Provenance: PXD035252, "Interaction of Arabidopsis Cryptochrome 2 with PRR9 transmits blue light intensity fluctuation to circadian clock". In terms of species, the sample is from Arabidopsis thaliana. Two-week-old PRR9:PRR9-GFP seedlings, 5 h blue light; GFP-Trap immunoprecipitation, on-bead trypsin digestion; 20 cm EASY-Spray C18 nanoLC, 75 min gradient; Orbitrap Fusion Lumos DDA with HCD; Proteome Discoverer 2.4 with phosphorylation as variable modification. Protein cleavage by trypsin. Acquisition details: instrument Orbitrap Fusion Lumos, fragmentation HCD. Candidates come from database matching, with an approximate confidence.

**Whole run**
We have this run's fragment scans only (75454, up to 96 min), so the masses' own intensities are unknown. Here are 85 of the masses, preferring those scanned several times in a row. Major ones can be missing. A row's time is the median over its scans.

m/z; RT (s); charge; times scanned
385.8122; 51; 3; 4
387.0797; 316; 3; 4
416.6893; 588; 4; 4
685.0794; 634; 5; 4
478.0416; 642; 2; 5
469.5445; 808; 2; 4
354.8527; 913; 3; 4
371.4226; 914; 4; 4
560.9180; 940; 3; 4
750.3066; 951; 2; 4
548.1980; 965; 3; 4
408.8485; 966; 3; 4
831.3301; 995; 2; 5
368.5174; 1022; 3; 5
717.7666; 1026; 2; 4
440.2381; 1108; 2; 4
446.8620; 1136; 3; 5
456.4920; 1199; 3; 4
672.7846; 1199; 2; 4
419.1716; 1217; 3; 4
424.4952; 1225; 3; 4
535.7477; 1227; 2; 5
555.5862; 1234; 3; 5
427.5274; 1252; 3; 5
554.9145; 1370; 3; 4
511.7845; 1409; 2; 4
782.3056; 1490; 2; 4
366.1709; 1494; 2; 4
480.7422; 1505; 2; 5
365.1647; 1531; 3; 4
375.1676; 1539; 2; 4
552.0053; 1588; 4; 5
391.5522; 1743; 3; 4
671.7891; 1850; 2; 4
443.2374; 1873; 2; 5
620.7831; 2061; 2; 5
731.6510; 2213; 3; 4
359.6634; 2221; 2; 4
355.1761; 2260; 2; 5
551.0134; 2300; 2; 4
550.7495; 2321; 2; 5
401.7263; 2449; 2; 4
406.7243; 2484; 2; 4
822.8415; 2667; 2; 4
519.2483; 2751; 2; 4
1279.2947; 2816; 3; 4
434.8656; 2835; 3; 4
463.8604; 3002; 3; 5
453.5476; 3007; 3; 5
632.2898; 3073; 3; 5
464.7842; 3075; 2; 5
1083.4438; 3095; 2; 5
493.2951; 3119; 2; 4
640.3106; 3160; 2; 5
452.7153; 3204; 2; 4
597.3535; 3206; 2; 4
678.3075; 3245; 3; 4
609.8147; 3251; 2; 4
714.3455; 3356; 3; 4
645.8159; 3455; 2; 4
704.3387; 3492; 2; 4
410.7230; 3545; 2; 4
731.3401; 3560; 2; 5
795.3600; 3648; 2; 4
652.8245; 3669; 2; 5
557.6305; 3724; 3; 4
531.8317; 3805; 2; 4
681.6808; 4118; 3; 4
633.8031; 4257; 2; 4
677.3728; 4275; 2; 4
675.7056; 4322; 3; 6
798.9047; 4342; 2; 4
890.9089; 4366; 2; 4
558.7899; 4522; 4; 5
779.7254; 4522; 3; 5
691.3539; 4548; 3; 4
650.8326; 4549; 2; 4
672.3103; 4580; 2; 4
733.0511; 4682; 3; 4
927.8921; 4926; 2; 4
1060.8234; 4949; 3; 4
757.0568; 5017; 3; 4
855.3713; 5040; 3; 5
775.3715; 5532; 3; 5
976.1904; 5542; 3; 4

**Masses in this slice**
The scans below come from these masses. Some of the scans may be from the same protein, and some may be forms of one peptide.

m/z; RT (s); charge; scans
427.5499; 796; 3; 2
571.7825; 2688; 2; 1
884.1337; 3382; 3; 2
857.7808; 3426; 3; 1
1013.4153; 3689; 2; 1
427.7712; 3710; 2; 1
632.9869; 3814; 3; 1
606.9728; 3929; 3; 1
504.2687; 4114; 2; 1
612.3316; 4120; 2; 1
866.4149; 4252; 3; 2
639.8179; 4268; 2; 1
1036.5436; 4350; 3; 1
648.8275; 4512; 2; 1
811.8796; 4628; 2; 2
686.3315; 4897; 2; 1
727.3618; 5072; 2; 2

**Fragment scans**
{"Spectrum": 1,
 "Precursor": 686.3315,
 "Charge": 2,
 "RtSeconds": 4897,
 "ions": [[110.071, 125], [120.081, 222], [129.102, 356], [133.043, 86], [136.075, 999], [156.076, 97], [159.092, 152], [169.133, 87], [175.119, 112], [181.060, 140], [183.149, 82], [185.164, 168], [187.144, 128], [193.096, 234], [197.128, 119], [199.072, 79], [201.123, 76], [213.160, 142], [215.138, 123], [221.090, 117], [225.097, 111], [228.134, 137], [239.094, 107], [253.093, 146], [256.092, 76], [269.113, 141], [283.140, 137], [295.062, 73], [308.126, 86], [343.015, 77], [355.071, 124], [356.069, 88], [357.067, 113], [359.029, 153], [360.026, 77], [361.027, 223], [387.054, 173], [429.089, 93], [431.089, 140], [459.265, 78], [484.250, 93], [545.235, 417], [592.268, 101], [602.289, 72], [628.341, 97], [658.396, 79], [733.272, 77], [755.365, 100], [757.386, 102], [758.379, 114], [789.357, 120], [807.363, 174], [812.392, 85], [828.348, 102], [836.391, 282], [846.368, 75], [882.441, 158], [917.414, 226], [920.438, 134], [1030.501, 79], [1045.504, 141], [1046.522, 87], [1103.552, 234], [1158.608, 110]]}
Fragment ions: 120.081 [immonium F] | 136.075 [immonium Y] | 269.113 [y2] | 283.140 [int. PGGA] | 308.126 [y3-H2O] | 545.235 [int. PGGAFD] | 836.391 [b8] | 1046.522 [b10] | 1103.552 [b11]
Possible identities: {"KYPGGAFDPLGYS": "65%"}
Source protein: Chlorophyll a-b binding protein 6, chloroplastic (LHCA1, Q01667), if the peptide is right

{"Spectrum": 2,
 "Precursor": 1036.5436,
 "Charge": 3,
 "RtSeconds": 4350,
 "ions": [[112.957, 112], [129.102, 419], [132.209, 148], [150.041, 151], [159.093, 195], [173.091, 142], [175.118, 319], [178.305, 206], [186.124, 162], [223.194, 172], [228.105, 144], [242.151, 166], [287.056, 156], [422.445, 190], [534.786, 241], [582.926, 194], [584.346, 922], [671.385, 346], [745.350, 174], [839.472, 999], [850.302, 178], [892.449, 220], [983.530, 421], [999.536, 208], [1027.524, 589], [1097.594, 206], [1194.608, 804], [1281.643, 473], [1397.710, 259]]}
Fragment ions: 173.091 [int. AT] | 175.118 [y1] | 186.124 [int. GK] | 534.786 [b12-H2O++] | 584.346 [y5] | 671.385 [y6] | 839.472 [y8] | 983.530 [y10] | 999.536 [b11] | 1194.608 [y12] | 1281.643 [y13]
Possible identities: {"SATGKPLSSAVSVAVLNQDSPNGSPASPAIQR with an M+1 precursor": "90%"}
Source protein: Uncharacterized protein At2g25800 (At2g25800, O82317)

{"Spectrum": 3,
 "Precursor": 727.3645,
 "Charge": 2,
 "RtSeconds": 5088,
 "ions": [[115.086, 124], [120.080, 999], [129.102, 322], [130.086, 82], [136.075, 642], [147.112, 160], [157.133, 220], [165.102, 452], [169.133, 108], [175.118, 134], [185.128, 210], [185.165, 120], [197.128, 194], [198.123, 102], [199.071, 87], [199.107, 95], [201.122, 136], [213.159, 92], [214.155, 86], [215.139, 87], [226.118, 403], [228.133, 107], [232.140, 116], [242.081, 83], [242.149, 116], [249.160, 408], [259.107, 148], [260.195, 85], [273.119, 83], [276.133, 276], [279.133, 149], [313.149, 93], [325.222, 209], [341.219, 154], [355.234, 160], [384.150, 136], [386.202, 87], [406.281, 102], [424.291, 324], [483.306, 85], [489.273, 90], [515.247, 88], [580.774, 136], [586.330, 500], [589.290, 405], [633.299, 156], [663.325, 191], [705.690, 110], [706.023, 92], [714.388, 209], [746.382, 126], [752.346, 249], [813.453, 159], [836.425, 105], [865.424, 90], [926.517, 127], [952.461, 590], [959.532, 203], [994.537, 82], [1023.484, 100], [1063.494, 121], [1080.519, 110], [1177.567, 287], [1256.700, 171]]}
Fragment ions: 120.080 [immonium F] | 129.102 [y1-H2O] | 130.086 [y1-NH3] | 136.075 [immonium Y] | 147.112 [y1] | 249.160 [a2] | 313.149 [int. PQS] | 580.774 [y10-NH3++] | 589.290 [b5] | 752.346 [y6] | 865.424 [y7] | 952.461 [y8] | 1063.494 [y9-NH3] | 1080.519 [y9] | 1177.567 [y10]
Possible identities: {"YLPQSIAEEFEK": "99%"}
Source protein: hypothetical protein (At1g52510, A0A178W824)

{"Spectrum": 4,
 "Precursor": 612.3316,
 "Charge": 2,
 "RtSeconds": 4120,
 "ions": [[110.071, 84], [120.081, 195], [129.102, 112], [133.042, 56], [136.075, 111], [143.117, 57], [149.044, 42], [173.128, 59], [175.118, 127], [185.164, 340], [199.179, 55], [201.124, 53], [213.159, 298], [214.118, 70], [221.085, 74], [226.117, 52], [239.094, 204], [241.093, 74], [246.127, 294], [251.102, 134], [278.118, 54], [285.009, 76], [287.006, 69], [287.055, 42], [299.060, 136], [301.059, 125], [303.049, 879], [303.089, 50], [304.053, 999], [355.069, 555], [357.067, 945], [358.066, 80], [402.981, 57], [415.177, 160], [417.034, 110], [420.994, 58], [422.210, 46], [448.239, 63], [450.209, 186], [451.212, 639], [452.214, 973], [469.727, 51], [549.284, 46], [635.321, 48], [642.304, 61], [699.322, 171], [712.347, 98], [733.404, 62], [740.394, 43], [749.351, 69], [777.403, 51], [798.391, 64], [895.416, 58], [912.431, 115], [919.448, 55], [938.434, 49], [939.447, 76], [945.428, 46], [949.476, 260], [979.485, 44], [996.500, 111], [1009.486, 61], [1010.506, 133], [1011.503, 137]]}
Fragment ions: 110.071 [immonium H] | 133.042 [immonium C(cam)] | 185.164 [a2] | 213.159 [b2] | 278.118 [y2] | 415.177 [y3] | 642.304 [y6] | 699.322 [y7] | 798.391 [y8] | 895.416 [y9-NH3] | 912.431 [y9] | 1011.503 [y10]
Possible identities: {"VLVNVGGGIHC[Carbamidomethyl]V": "90%"}
Source protein: Peptidase A1 domain-containing protein (At1g66180, A0A5S9WPU0)

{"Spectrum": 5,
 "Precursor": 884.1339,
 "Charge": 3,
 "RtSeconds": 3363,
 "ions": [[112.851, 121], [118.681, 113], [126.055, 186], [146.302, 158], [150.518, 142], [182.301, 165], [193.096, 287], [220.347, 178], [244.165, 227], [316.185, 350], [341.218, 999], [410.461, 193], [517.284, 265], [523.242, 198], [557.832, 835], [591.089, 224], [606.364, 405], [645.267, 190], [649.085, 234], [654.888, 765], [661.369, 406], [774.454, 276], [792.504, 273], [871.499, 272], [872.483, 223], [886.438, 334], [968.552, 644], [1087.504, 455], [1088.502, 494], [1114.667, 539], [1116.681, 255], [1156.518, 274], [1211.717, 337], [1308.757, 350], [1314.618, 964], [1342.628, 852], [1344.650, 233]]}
Fragment ions: 244.165 [y2] | 341.218 [y3] | 557.832 [y11++] | 606.364 [y12++] | 654.888 [y13++] | 792.504 [y8] | 1087.504 [b10] | 1088.502 [b10 M+1] | 1114.667 [y11] | 1156.518 [b11-H2O] | 1211.717 [y12] | 1308.757 [y13] | 1342.628 [b13]
Possible identities: {"LRGEVTNDSDSPAPPPPQPAAVLPPK": "90%"}
Source protein: BTB/POZ domain-containing protein SR1IP1 (SR1IP1, Q66GP0)

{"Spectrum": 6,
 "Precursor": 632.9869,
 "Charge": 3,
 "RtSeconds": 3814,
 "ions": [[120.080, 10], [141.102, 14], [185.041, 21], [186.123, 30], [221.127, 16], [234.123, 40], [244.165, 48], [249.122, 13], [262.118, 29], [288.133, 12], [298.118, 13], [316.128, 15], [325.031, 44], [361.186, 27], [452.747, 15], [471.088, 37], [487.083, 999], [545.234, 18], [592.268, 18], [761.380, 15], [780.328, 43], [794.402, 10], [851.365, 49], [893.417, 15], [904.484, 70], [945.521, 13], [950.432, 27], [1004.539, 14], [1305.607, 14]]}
Fragment ions: 120.080 [immonium F] | 186.123 [b1] | 244.165 [y2] | 794.402 [y7] | 893.417 [b8] | 1004.539 [y9]
Possible identities: {"[Carbamidomethyl]-KYPGGAFDPLGYSKDPK": "35%"}
Source protein: Chlorophyll a-b binding protein 6, chloroplastic (LHCA1, Q01667), if the peptide is right

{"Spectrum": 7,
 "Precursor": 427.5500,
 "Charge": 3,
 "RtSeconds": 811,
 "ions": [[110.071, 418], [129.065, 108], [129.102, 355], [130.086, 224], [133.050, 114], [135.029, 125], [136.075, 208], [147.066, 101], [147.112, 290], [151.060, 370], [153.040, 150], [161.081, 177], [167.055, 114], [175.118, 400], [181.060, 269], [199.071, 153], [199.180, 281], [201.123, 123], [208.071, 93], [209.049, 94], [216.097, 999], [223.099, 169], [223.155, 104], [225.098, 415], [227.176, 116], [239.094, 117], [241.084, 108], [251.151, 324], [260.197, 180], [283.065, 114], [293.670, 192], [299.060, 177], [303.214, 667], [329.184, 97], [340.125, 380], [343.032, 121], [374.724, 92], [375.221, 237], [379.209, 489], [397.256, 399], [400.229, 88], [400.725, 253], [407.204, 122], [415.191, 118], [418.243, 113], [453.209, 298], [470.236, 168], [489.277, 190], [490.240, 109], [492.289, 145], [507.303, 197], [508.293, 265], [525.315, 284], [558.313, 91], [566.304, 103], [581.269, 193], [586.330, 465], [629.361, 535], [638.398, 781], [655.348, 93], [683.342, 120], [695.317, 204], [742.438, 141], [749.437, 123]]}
Fragment ions: 110.071 [immonium H] | 175.118 [y1] | 225.098 [b2] | 293.670 [y5++] | 303.214 [y2] | 340.125 [b3] | 400.229 [y3-H2O] | 418.243 [y3] | 453.209 [b4] | 489.277 [y4] | 581.269 [b5] | 586.330 [y5] | 683.342 [y6-NH3] | 695.317 [b6]
Possible identities: {"SHDLQNPADKR": "99%"}
Source protein: DM2 domain-containing protein (At3g03590, A0A384LAY0)
Another precursor seems to contribute: SQIQHLK, charge 2, m/z 427.25; its peaks: 147.112 [y1] | 216.097 [b2] | 260.197 [y2] | 329.184 [b3] | 397.256 [y3] | 525.315 [y4] | 638.398 [y5]

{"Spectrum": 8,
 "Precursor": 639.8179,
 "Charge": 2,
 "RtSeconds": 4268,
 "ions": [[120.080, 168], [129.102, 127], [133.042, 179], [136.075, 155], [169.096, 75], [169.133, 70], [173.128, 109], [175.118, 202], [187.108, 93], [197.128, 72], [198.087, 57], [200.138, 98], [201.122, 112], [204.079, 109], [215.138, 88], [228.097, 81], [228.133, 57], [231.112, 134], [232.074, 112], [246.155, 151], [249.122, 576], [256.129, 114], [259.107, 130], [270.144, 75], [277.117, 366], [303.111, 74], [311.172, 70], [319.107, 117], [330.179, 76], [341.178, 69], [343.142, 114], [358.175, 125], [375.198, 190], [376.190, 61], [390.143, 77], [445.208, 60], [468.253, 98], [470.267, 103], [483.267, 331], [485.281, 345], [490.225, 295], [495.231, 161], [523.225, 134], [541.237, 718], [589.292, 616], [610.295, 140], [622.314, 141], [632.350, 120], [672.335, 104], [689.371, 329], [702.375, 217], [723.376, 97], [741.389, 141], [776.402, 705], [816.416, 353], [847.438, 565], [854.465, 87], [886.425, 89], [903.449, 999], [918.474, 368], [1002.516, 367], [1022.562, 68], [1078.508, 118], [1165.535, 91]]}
Fragment ions: 120.080 [immonium F] | 169.096 [int. VS-H2O] | 175.118 [y1] | 187.108 [int. VS] | 200.138 [int. NI-CO] | 228.133 [int. NI] | 246.155 [y2] | 249.122 [a2] | 259.107 [b2-H2O] | 277.117 [b2] | 358.175 [b3-H2O] | 375.198 [y3] | 445.208 [b4-H2O] | 490.225 [y4] | 589.292 [y5] | 672.335 [b6-H2O] | 702.375 [y6] | 816.416 [y7] | 886.425 [b8-H2O] | 903.449 [y8] | 1002.516 [y9]
Possible identities: {"EFVSNIVDEAR": "99%"}
Source protein: Monooxygenase 1 (MO1, O81815)

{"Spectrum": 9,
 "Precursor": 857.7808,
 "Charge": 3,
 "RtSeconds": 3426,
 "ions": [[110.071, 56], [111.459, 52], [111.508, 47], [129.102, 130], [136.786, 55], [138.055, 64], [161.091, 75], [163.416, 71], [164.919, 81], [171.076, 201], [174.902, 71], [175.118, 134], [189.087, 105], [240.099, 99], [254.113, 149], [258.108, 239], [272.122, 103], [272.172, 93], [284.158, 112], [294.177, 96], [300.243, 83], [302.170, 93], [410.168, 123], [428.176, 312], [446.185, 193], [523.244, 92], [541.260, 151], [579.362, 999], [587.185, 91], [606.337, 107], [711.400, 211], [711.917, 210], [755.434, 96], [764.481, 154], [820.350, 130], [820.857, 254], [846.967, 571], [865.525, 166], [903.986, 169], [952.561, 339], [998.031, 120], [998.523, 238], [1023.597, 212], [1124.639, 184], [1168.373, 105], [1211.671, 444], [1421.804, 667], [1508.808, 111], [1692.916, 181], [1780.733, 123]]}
Fragment ions: 161.091 [a2] | 171.076 [b2-H2O] | 175.118 [y1] | 189.087 [b2] | 254.113 [int. PSS-H2O] | 258.108 [b3-H2O] | 272.122 [int. PSS] | 272.172 [y2] | 284.158 [int. STI-H2O] | 302.170 [int. STI] | 446.185 [b5-H2O] | 579.362 [y5] | 606.337 [y12++] | 711.400 [y14++] | 764.481 [y7] | 846.967 [y17++] | 865.525 [y8] | 903.986 [y18++] | 952.561 [y9] | 998.031 [y20++] | 1023.597 [y10] | 1124.639 [y11] | 1211.671 [y12] | 1421.804 [y14] | 1692.916 [y17]
Possible identities: {"TSSSTISTNPSSPISTASTGKPPLPR": "99%"}
Source protein: BTB/POZ domain-containing protein SR1IP1 (SR1IP1, Q66GP0)

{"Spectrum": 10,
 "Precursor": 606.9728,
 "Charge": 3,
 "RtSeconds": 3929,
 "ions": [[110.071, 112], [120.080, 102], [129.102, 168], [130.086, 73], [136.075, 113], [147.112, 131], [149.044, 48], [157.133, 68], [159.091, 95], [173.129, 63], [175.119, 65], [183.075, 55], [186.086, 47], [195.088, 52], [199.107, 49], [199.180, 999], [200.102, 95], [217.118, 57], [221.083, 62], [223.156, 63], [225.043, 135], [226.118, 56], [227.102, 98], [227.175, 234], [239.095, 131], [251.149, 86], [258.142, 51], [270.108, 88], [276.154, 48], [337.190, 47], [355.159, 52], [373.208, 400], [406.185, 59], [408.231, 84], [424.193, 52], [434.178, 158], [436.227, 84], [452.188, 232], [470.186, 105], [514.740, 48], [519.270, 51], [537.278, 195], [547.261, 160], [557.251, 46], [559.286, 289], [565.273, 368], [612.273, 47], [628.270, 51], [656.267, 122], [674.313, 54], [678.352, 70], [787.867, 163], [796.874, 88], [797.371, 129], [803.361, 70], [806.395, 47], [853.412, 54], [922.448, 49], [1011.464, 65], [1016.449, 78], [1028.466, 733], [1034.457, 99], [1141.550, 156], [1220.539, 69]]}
Fragment ions: 110.071 [immonium H] | 129.102 [y1-H2O] | 130.086 [y1-NH3] | 147.112 [y1] | 159.091 [immonium W] | 186.086 [int. GAG] | 195.088 [int. GH] | 199.107 [int. PE-CO] | 199.180 [a2] | 223.156 [int. HL-CO] | 226.118 [int. PQ] | 227.102 [int. PE] | 227.175 [b2] | 251.149 [int. HL] | 258.142 [y2-H2O] | 276.154 [y2] | 355.159 [int. PQE] | 373.208 [y3] | 470.186 [int. PQED] | 514.740 [y8++] | 559.286 [y4] | 656.267 [int. PQEDW] | 674.313 [y5] | 678.352 [b7] | 787.867 [y14-H2O++] | 796.874 [y14++] | 797.371 [y14++ M+1] | 803.361 [y6] | 853.412 [y15++] | 1028.466 [y8] | 1141.550 [y9]
Possible identities: {"LIEGAGHLPQEDWPEK": "99%"}
Source protein: hypothetical protein (At1g52510, A0A178W824)

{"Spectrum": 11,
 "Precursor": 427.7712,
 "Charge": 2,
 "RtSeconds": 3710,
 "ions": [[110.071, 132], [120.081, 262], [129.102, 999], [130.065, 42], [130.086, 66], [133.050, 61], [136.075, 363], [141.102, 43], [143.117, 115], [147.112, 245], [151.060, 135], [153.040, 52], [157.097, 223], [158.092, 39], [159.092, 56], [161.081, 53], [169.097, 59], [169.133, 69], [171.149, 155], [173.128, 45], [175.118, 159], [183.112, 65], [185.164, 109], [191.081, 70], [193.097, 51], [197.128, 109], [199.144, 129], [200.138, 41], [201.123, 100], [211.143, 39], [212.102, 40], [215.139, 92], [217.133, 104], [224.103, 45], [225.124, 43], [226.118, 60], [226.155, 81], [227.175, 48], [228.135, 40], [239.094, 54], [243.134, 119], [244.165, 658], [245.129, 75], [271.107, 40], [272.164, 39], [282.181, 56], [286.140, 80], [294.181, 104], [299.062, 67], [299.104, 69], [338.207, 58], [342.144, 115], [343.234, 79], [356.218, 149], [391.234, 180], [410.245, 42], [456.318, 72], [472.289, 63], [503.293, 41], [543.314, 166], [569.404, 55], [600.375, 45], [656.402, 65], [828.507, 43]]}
Fragment ions: 129.102 [a2] | 130.086 [y1-NH3] | 147.112 [y1] | 157.097 [b2] | 226.155 [y2-H2O] | 244.165 [y2] | 286.140 [b3] | 338.207 [int. EIL-H2O] | 343.234 [y3] | 356.218 [int. EIL] | 456.318 [y4] | 569.404 [y5]
Possible identities: {"GVEILVPK": "95%"}
Source protein: Peptidase A1 domain-containing protein (At1g66180, A0A5S9WPU0)

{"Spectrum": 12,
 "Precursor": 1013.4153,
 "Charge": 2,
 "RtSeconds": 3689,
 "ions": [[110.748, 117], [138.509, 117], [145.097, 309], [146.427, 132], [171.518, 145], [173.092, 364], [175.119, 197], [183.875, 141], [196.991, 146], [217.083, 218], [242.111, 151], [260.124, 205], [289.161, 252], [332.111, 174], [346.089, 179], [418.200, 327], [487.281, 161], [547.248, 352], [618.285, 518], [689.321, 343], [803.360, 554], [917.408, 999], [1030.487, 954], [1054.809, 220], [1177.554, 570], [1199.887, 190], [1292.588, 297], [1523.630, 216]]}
Fragment ions: 145.097 [a2] | 173.092 [b2] | 175.119 [y1] | 217.083 [int. SE] | 242.111 [b3-H2O] | 260.124 [b3] | 289.161 [y2] | 332.111 [int. SED] | 346.089 [int. DDD] | 418.200 [y3] | 547.248 [y4] | 618.285 [y5] | 689.321 [y6] | 803.360 [y7] | 917.408 [y8] | 1030.487 [y9] | 1177.554 [y10] | 1292.588 [y11]
Possible identities: {"TASEDDDDFLNNAAEENR": "99%"}
Source protein: Isopentenyl-diphosphate delta-isomerase (MDF20.5, Q9FM77)

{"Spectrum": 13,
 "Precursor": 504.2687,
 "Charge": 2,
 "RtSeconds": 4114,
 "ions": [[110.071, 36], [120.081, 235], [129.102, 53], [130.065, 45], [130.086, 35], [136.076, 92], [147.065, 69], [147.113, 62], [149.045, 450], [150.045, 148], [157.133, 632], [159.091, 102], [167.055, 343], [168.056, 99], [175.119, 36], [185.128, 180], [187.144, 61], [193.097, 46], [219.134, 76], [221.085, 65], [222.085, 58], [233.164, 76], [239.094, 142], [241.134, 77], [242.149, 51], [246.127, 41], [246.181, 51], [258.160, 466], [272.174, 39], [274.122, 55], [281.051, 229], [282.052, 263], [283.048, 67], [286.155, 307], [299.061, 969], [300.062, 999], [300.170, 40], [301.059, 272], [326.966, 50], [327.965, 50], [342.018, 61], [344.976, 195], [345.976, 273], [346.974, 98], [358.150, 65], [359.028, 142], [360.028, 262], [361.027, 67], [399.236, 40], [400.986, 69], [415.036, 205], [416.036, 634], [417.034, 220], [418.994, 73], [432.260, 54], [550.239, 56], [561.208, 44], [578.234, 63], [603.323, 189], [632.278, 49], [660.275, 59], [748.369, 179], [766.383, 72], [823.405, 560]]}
Fragment ions: 129.102 [y1-H2O] | 130.086 [y1-NH3] | 136.076 [immonium Y] | 147.113 [y1] | 157.133 [a2] | 159.091 [immonium W] | 185.128 [b2] | 242.149 [b3] | 246.181 [y2] | 432.260 [y3] | 603.323 [y5] | 766.383 [y6] | 823.405 [y7]
Possible identities: {"ALGYGNWVK": "85%"}
Source protein: Chlorophyll a-b binding protein 6, chloroplastic (LHCA1, Q01667)

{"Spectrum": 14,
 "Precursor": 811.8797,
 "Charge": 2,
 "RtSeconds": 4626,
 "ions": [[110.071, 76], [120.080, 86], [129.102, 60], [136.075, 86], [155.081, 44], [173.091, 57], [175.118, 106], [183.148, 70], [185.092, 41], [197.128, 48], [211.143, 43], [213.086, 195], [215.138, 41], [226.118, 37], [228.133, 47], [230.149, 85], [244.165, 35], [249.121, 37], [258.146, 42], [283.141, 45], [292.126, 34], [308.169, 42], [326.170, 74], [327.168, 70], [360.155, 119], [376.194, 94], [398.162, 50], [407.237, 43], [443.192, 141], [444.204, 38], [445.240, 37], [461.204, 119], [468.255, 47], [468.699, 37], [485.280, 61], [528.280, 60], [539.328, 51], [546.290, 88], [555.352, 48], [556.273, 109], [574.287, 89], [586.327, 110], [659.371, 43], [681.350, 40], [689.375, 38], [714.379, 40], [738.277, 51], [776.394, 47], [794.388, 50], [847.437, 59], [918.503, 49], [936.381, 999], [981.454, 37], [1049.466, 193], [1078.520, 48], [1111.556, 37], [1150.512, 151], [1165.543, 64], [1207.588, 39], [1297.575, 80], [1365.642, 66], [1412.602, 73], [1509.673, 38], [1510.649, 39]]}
Fragment ions: 120.080 [immonium F] | 175.118 [y1] | 183.148 [a2] | 185.092 [int. PD-CO] | 197.128 [int. TL-H2O] | 211.143 [b2] | 213.086 [int. PD] | 215.138 [int. TL] | 249.121 [int. FT] | 326.170 [b3] | 360.155 [int. PDF] | 376.194 [y3] | 461.204 [int. PDFT] | 468.699 [y8++] | 546.290 [a5] | 556.273 [b5-H2O] | 574.287 [b5] | 738.277 [y6] | 936.381 [y8] | 1049.466 [y9] | 1150.512 [y10] | 1297.575 [y11] | 1412.602 [y12] | 1509.673 [y13]
Possible identities: {"IPDFTLPTSC[Carbamidomethyl]DSNR": "99%"}
Source protein: Peptidase A1 domain-containing protein (At1g66180, A0A5S9WPU0)

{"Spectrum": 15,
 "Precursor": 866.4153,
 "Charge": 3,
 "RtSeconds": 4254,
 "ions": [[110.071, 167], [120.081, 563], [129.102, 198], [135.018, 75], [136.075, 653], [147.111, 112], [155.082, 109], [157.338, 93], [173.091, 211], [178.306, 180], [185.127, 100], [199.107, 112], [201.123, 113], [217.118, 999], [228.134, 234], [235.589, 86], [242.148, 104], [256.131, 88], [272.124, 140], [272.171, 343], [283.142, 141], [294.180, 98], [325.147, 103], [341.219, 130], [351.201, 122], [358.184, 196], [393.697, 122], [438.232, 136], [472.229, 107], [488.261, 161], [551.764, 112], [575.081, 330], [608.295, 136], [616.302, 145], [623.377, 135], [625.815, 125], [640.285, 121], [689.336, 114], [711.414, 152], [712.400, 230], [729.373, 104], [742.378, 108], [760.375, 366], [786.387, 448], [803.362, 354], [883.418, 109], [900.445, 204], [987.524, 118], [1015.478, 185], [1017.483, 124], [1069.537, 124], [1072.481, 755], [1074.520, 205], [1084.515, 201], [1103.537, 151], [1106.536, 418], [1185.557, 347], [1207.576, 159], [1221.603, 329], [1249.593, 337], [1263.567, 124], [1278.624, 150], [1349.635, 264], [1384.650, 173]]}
Fragment ions: 110.071 [immonium H] | 120.081 [immonium F] | 129.102 [y1-H2O] | 136.075 [immonium Y] | 147.111 [y1] | 155.082 [int. PG] | 199.107 [int. TP] | 294.180 [y2] | 351.201 [y3] | 358.184 [b3] | 393.697 [y7++] | 488.261 [y4] | 551.764 [b11++] | 616.302 [b12-H2O++] | 640.285 [int. PNSHGF] | 689.336 [y6] | 760.375 [b7] | 786.387 [y7] | 883.418 [y8-NH3] | 900.445 [y8] | 1015.478 [b10] | 1072.481 [y10] | 1084.515 [b11-H2O] | 1185.557 [y11] | 1221.603 [a12] | 1249.593 [b12]
Possible identities: {"SNRPGFTPTGSFYLGDNPNSHGFK": "90%"}
Source protein: Peptidase A1 domain-containing protein (At1g66180, A0A5S9WPU0)

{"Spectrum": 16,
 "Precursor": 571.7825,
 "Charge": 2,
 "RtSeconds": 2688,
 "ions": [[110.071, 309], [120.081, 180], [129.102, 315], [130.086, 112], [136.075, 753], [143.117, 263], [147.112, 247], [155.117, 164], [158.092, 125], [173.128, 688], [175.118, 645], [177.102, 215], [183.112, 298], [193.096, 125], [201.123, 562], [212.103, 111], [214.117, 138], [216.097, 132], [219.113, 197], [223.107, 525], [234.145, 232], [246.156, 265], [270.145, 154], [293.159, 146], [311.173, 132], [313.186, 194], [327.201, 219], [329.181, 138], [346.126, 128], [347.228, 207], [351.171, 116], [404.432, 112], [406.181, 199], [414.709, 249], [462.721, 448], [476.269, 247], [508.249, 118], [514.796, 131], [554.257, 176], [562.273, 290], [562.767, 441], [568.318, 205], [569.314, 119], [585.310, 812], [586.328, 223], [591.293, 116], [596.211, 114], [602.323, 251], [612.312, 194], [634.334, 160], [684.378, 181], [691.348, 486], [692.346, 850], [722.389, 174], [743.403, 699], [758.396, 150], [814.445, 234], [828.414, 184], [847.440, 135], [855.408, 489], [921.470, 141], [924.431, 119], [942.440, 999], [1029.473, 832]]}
Fragment ions: 129.102 [y1-H2O] | 130.086 [y1-NH3] | 136.075 [immonium Y] | 147.112 [y1] | 173.128 [a2] | 183.112 [b2-H2O] | 201.123 [b2] | 234.145 [y2] | 270.145 [b3-H2O] | 346.126 [int. TDE] | 347.228 [y3] | 462.721 [y8-H2O++] | 476.269 [y4] | 591.293 [y5] | 692.346 [y6] | 855.408 [y7] | 924.431 [y8-H2O] | 942.440 [y8] | 1029.473 [y9]
Possible identities: {"LSSYTDELSK": "99%"}
Source protein: BTB/POZ domain-containing protein SR1IP1 (SR1IP1, Q66GP0)

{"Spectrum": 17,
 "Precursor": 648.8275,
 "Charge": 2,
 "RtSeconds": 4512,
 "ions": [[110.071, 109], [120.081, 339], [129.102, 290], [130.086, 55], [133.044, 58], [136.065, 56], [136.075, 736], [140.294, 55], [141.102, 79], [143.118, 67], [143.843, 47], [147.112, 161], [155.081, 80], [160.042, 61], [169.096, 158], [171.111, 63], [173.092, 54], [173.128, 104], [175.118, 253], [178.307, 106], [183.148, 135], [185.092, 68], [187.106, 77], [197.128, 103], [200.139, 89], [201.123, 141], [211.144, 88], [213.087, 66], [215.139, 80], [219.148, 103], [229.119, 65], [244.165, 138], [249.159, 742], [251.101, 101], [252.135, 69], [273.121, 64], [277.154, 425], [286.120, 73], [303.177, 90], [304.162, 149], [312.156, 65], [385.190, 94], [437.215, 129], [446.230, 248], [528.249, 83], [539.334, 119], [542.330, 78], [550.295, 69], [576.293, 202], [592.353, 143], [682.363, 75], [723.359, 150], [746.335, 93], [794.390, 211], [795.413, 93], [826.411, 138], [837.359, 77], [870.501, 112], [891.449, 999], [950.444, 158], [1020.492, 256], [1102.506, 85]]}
Fragment ions: 120.081 [immonium F] | 133.044 [immonium C(cam)] | 136.075 [immonium Y] | 141.102 [int. PA-CO] | 169.096 [int. PA] | 175.118 [y1] | 249.159 [a2] | 277.154 [b2] | 303.177 [y2] | 446.230 [y7++] | 576.293 [y4] | 723.359 [y5] | 794.390 [y6] | 891.449 [y7] | 1020.492 [y8]
Possible identities: {"YLEPAFC[Carbamidomethyl]IQR": "90%"}
Source protein: E3 ubiquitin-protein ligase UPL6 (UPL6, Q8RWB8)

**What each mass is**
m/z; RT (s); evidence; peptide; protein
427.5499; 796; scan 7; SHDLQNPADKR; DM2 domain-containing protein (A0A384LAY0)
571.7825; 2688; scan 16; LSSYTDELSK; SR1IP1
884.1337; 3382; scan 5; LRGEVTNDSDSPAPPPPQPAAVLPPK; SR1IP1
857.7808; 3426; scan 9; TSSSTISTNPSSPISTASTGKPPLPR; SR1IP1
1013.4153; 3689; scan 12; TASEDDDDFLNNAAEENR; MDF20.5
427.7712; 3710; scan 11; GVEILVPK; Peptidase A1 domain-containing protein (A0A5S9WPU0)
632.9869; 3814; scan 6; [Carbamidomethyl]-KYPGGAFDPLGYSKDPK (only a guess); LHCA1, if the peptide is right
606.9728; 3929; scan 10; LIEGAGHLPQEDWPEK; hypothetical protein (A0A178W824)
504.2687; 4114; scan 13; ALGYGNWVK; LHCA1
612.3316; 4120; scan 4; VLVNVGGGIHC[Carbamidomethyl]V; Peptidase A1 domain-containing protein (A0A5S9WPU0)
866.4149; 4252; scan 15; SNRPGFTPTGSFYLGDNPNSHGFK; Peptidase A1 domain-containing protein (A0A5S9WPU0)
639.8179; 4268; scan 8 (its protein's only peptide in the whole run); EFVSNIVDEAR; MO1 (rests on one peptide)
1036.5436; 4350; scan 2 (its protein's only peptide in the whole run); SATGKPLSSAVSVAVLNQDSPNGSPASPAIQR with an M+1 precursor; Uncharacterized protein At2g25800 (O82317) (rests on one peptide)
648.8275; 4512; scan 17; YLEPAFC[Carbamidomethyl]IQR; UPL6
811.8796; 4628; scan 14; IPDFTLPTSC[Carbamidomethyl]DSNR; Peptidase A1 domain-containing protein (A0A5S9WPU0)
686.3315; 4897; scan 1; KYPGGAFDPLGYS (uncertain); LHCA1, if the peptide is right
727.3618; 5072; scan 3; YLPQSIAEEFEK; hypothetical protein (A0A178W824)

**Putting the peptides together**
- Scans 3 and 10: 2 peptides of hypothetical protein (At1g52510, A0A178W824). These scans cover residues 335-346 and 356-371 of its 380 residues.
- Scans 4, 11, 14 and 15: 4 peptides of Peptidase A1 domain-containing protein (At1g66180, A0A5S9WPU0). These scans cover residues 135-148, 223-246, 364-371 and 374-385 of its 430 residues.
- Scans 5, 9 and 16: 3 peptides of BTB/POZ domain-containing protein SR1IP1 (SR1IP1, Q66GP0). These scans cover residues 475-510 and 540-565 of its 604 residues.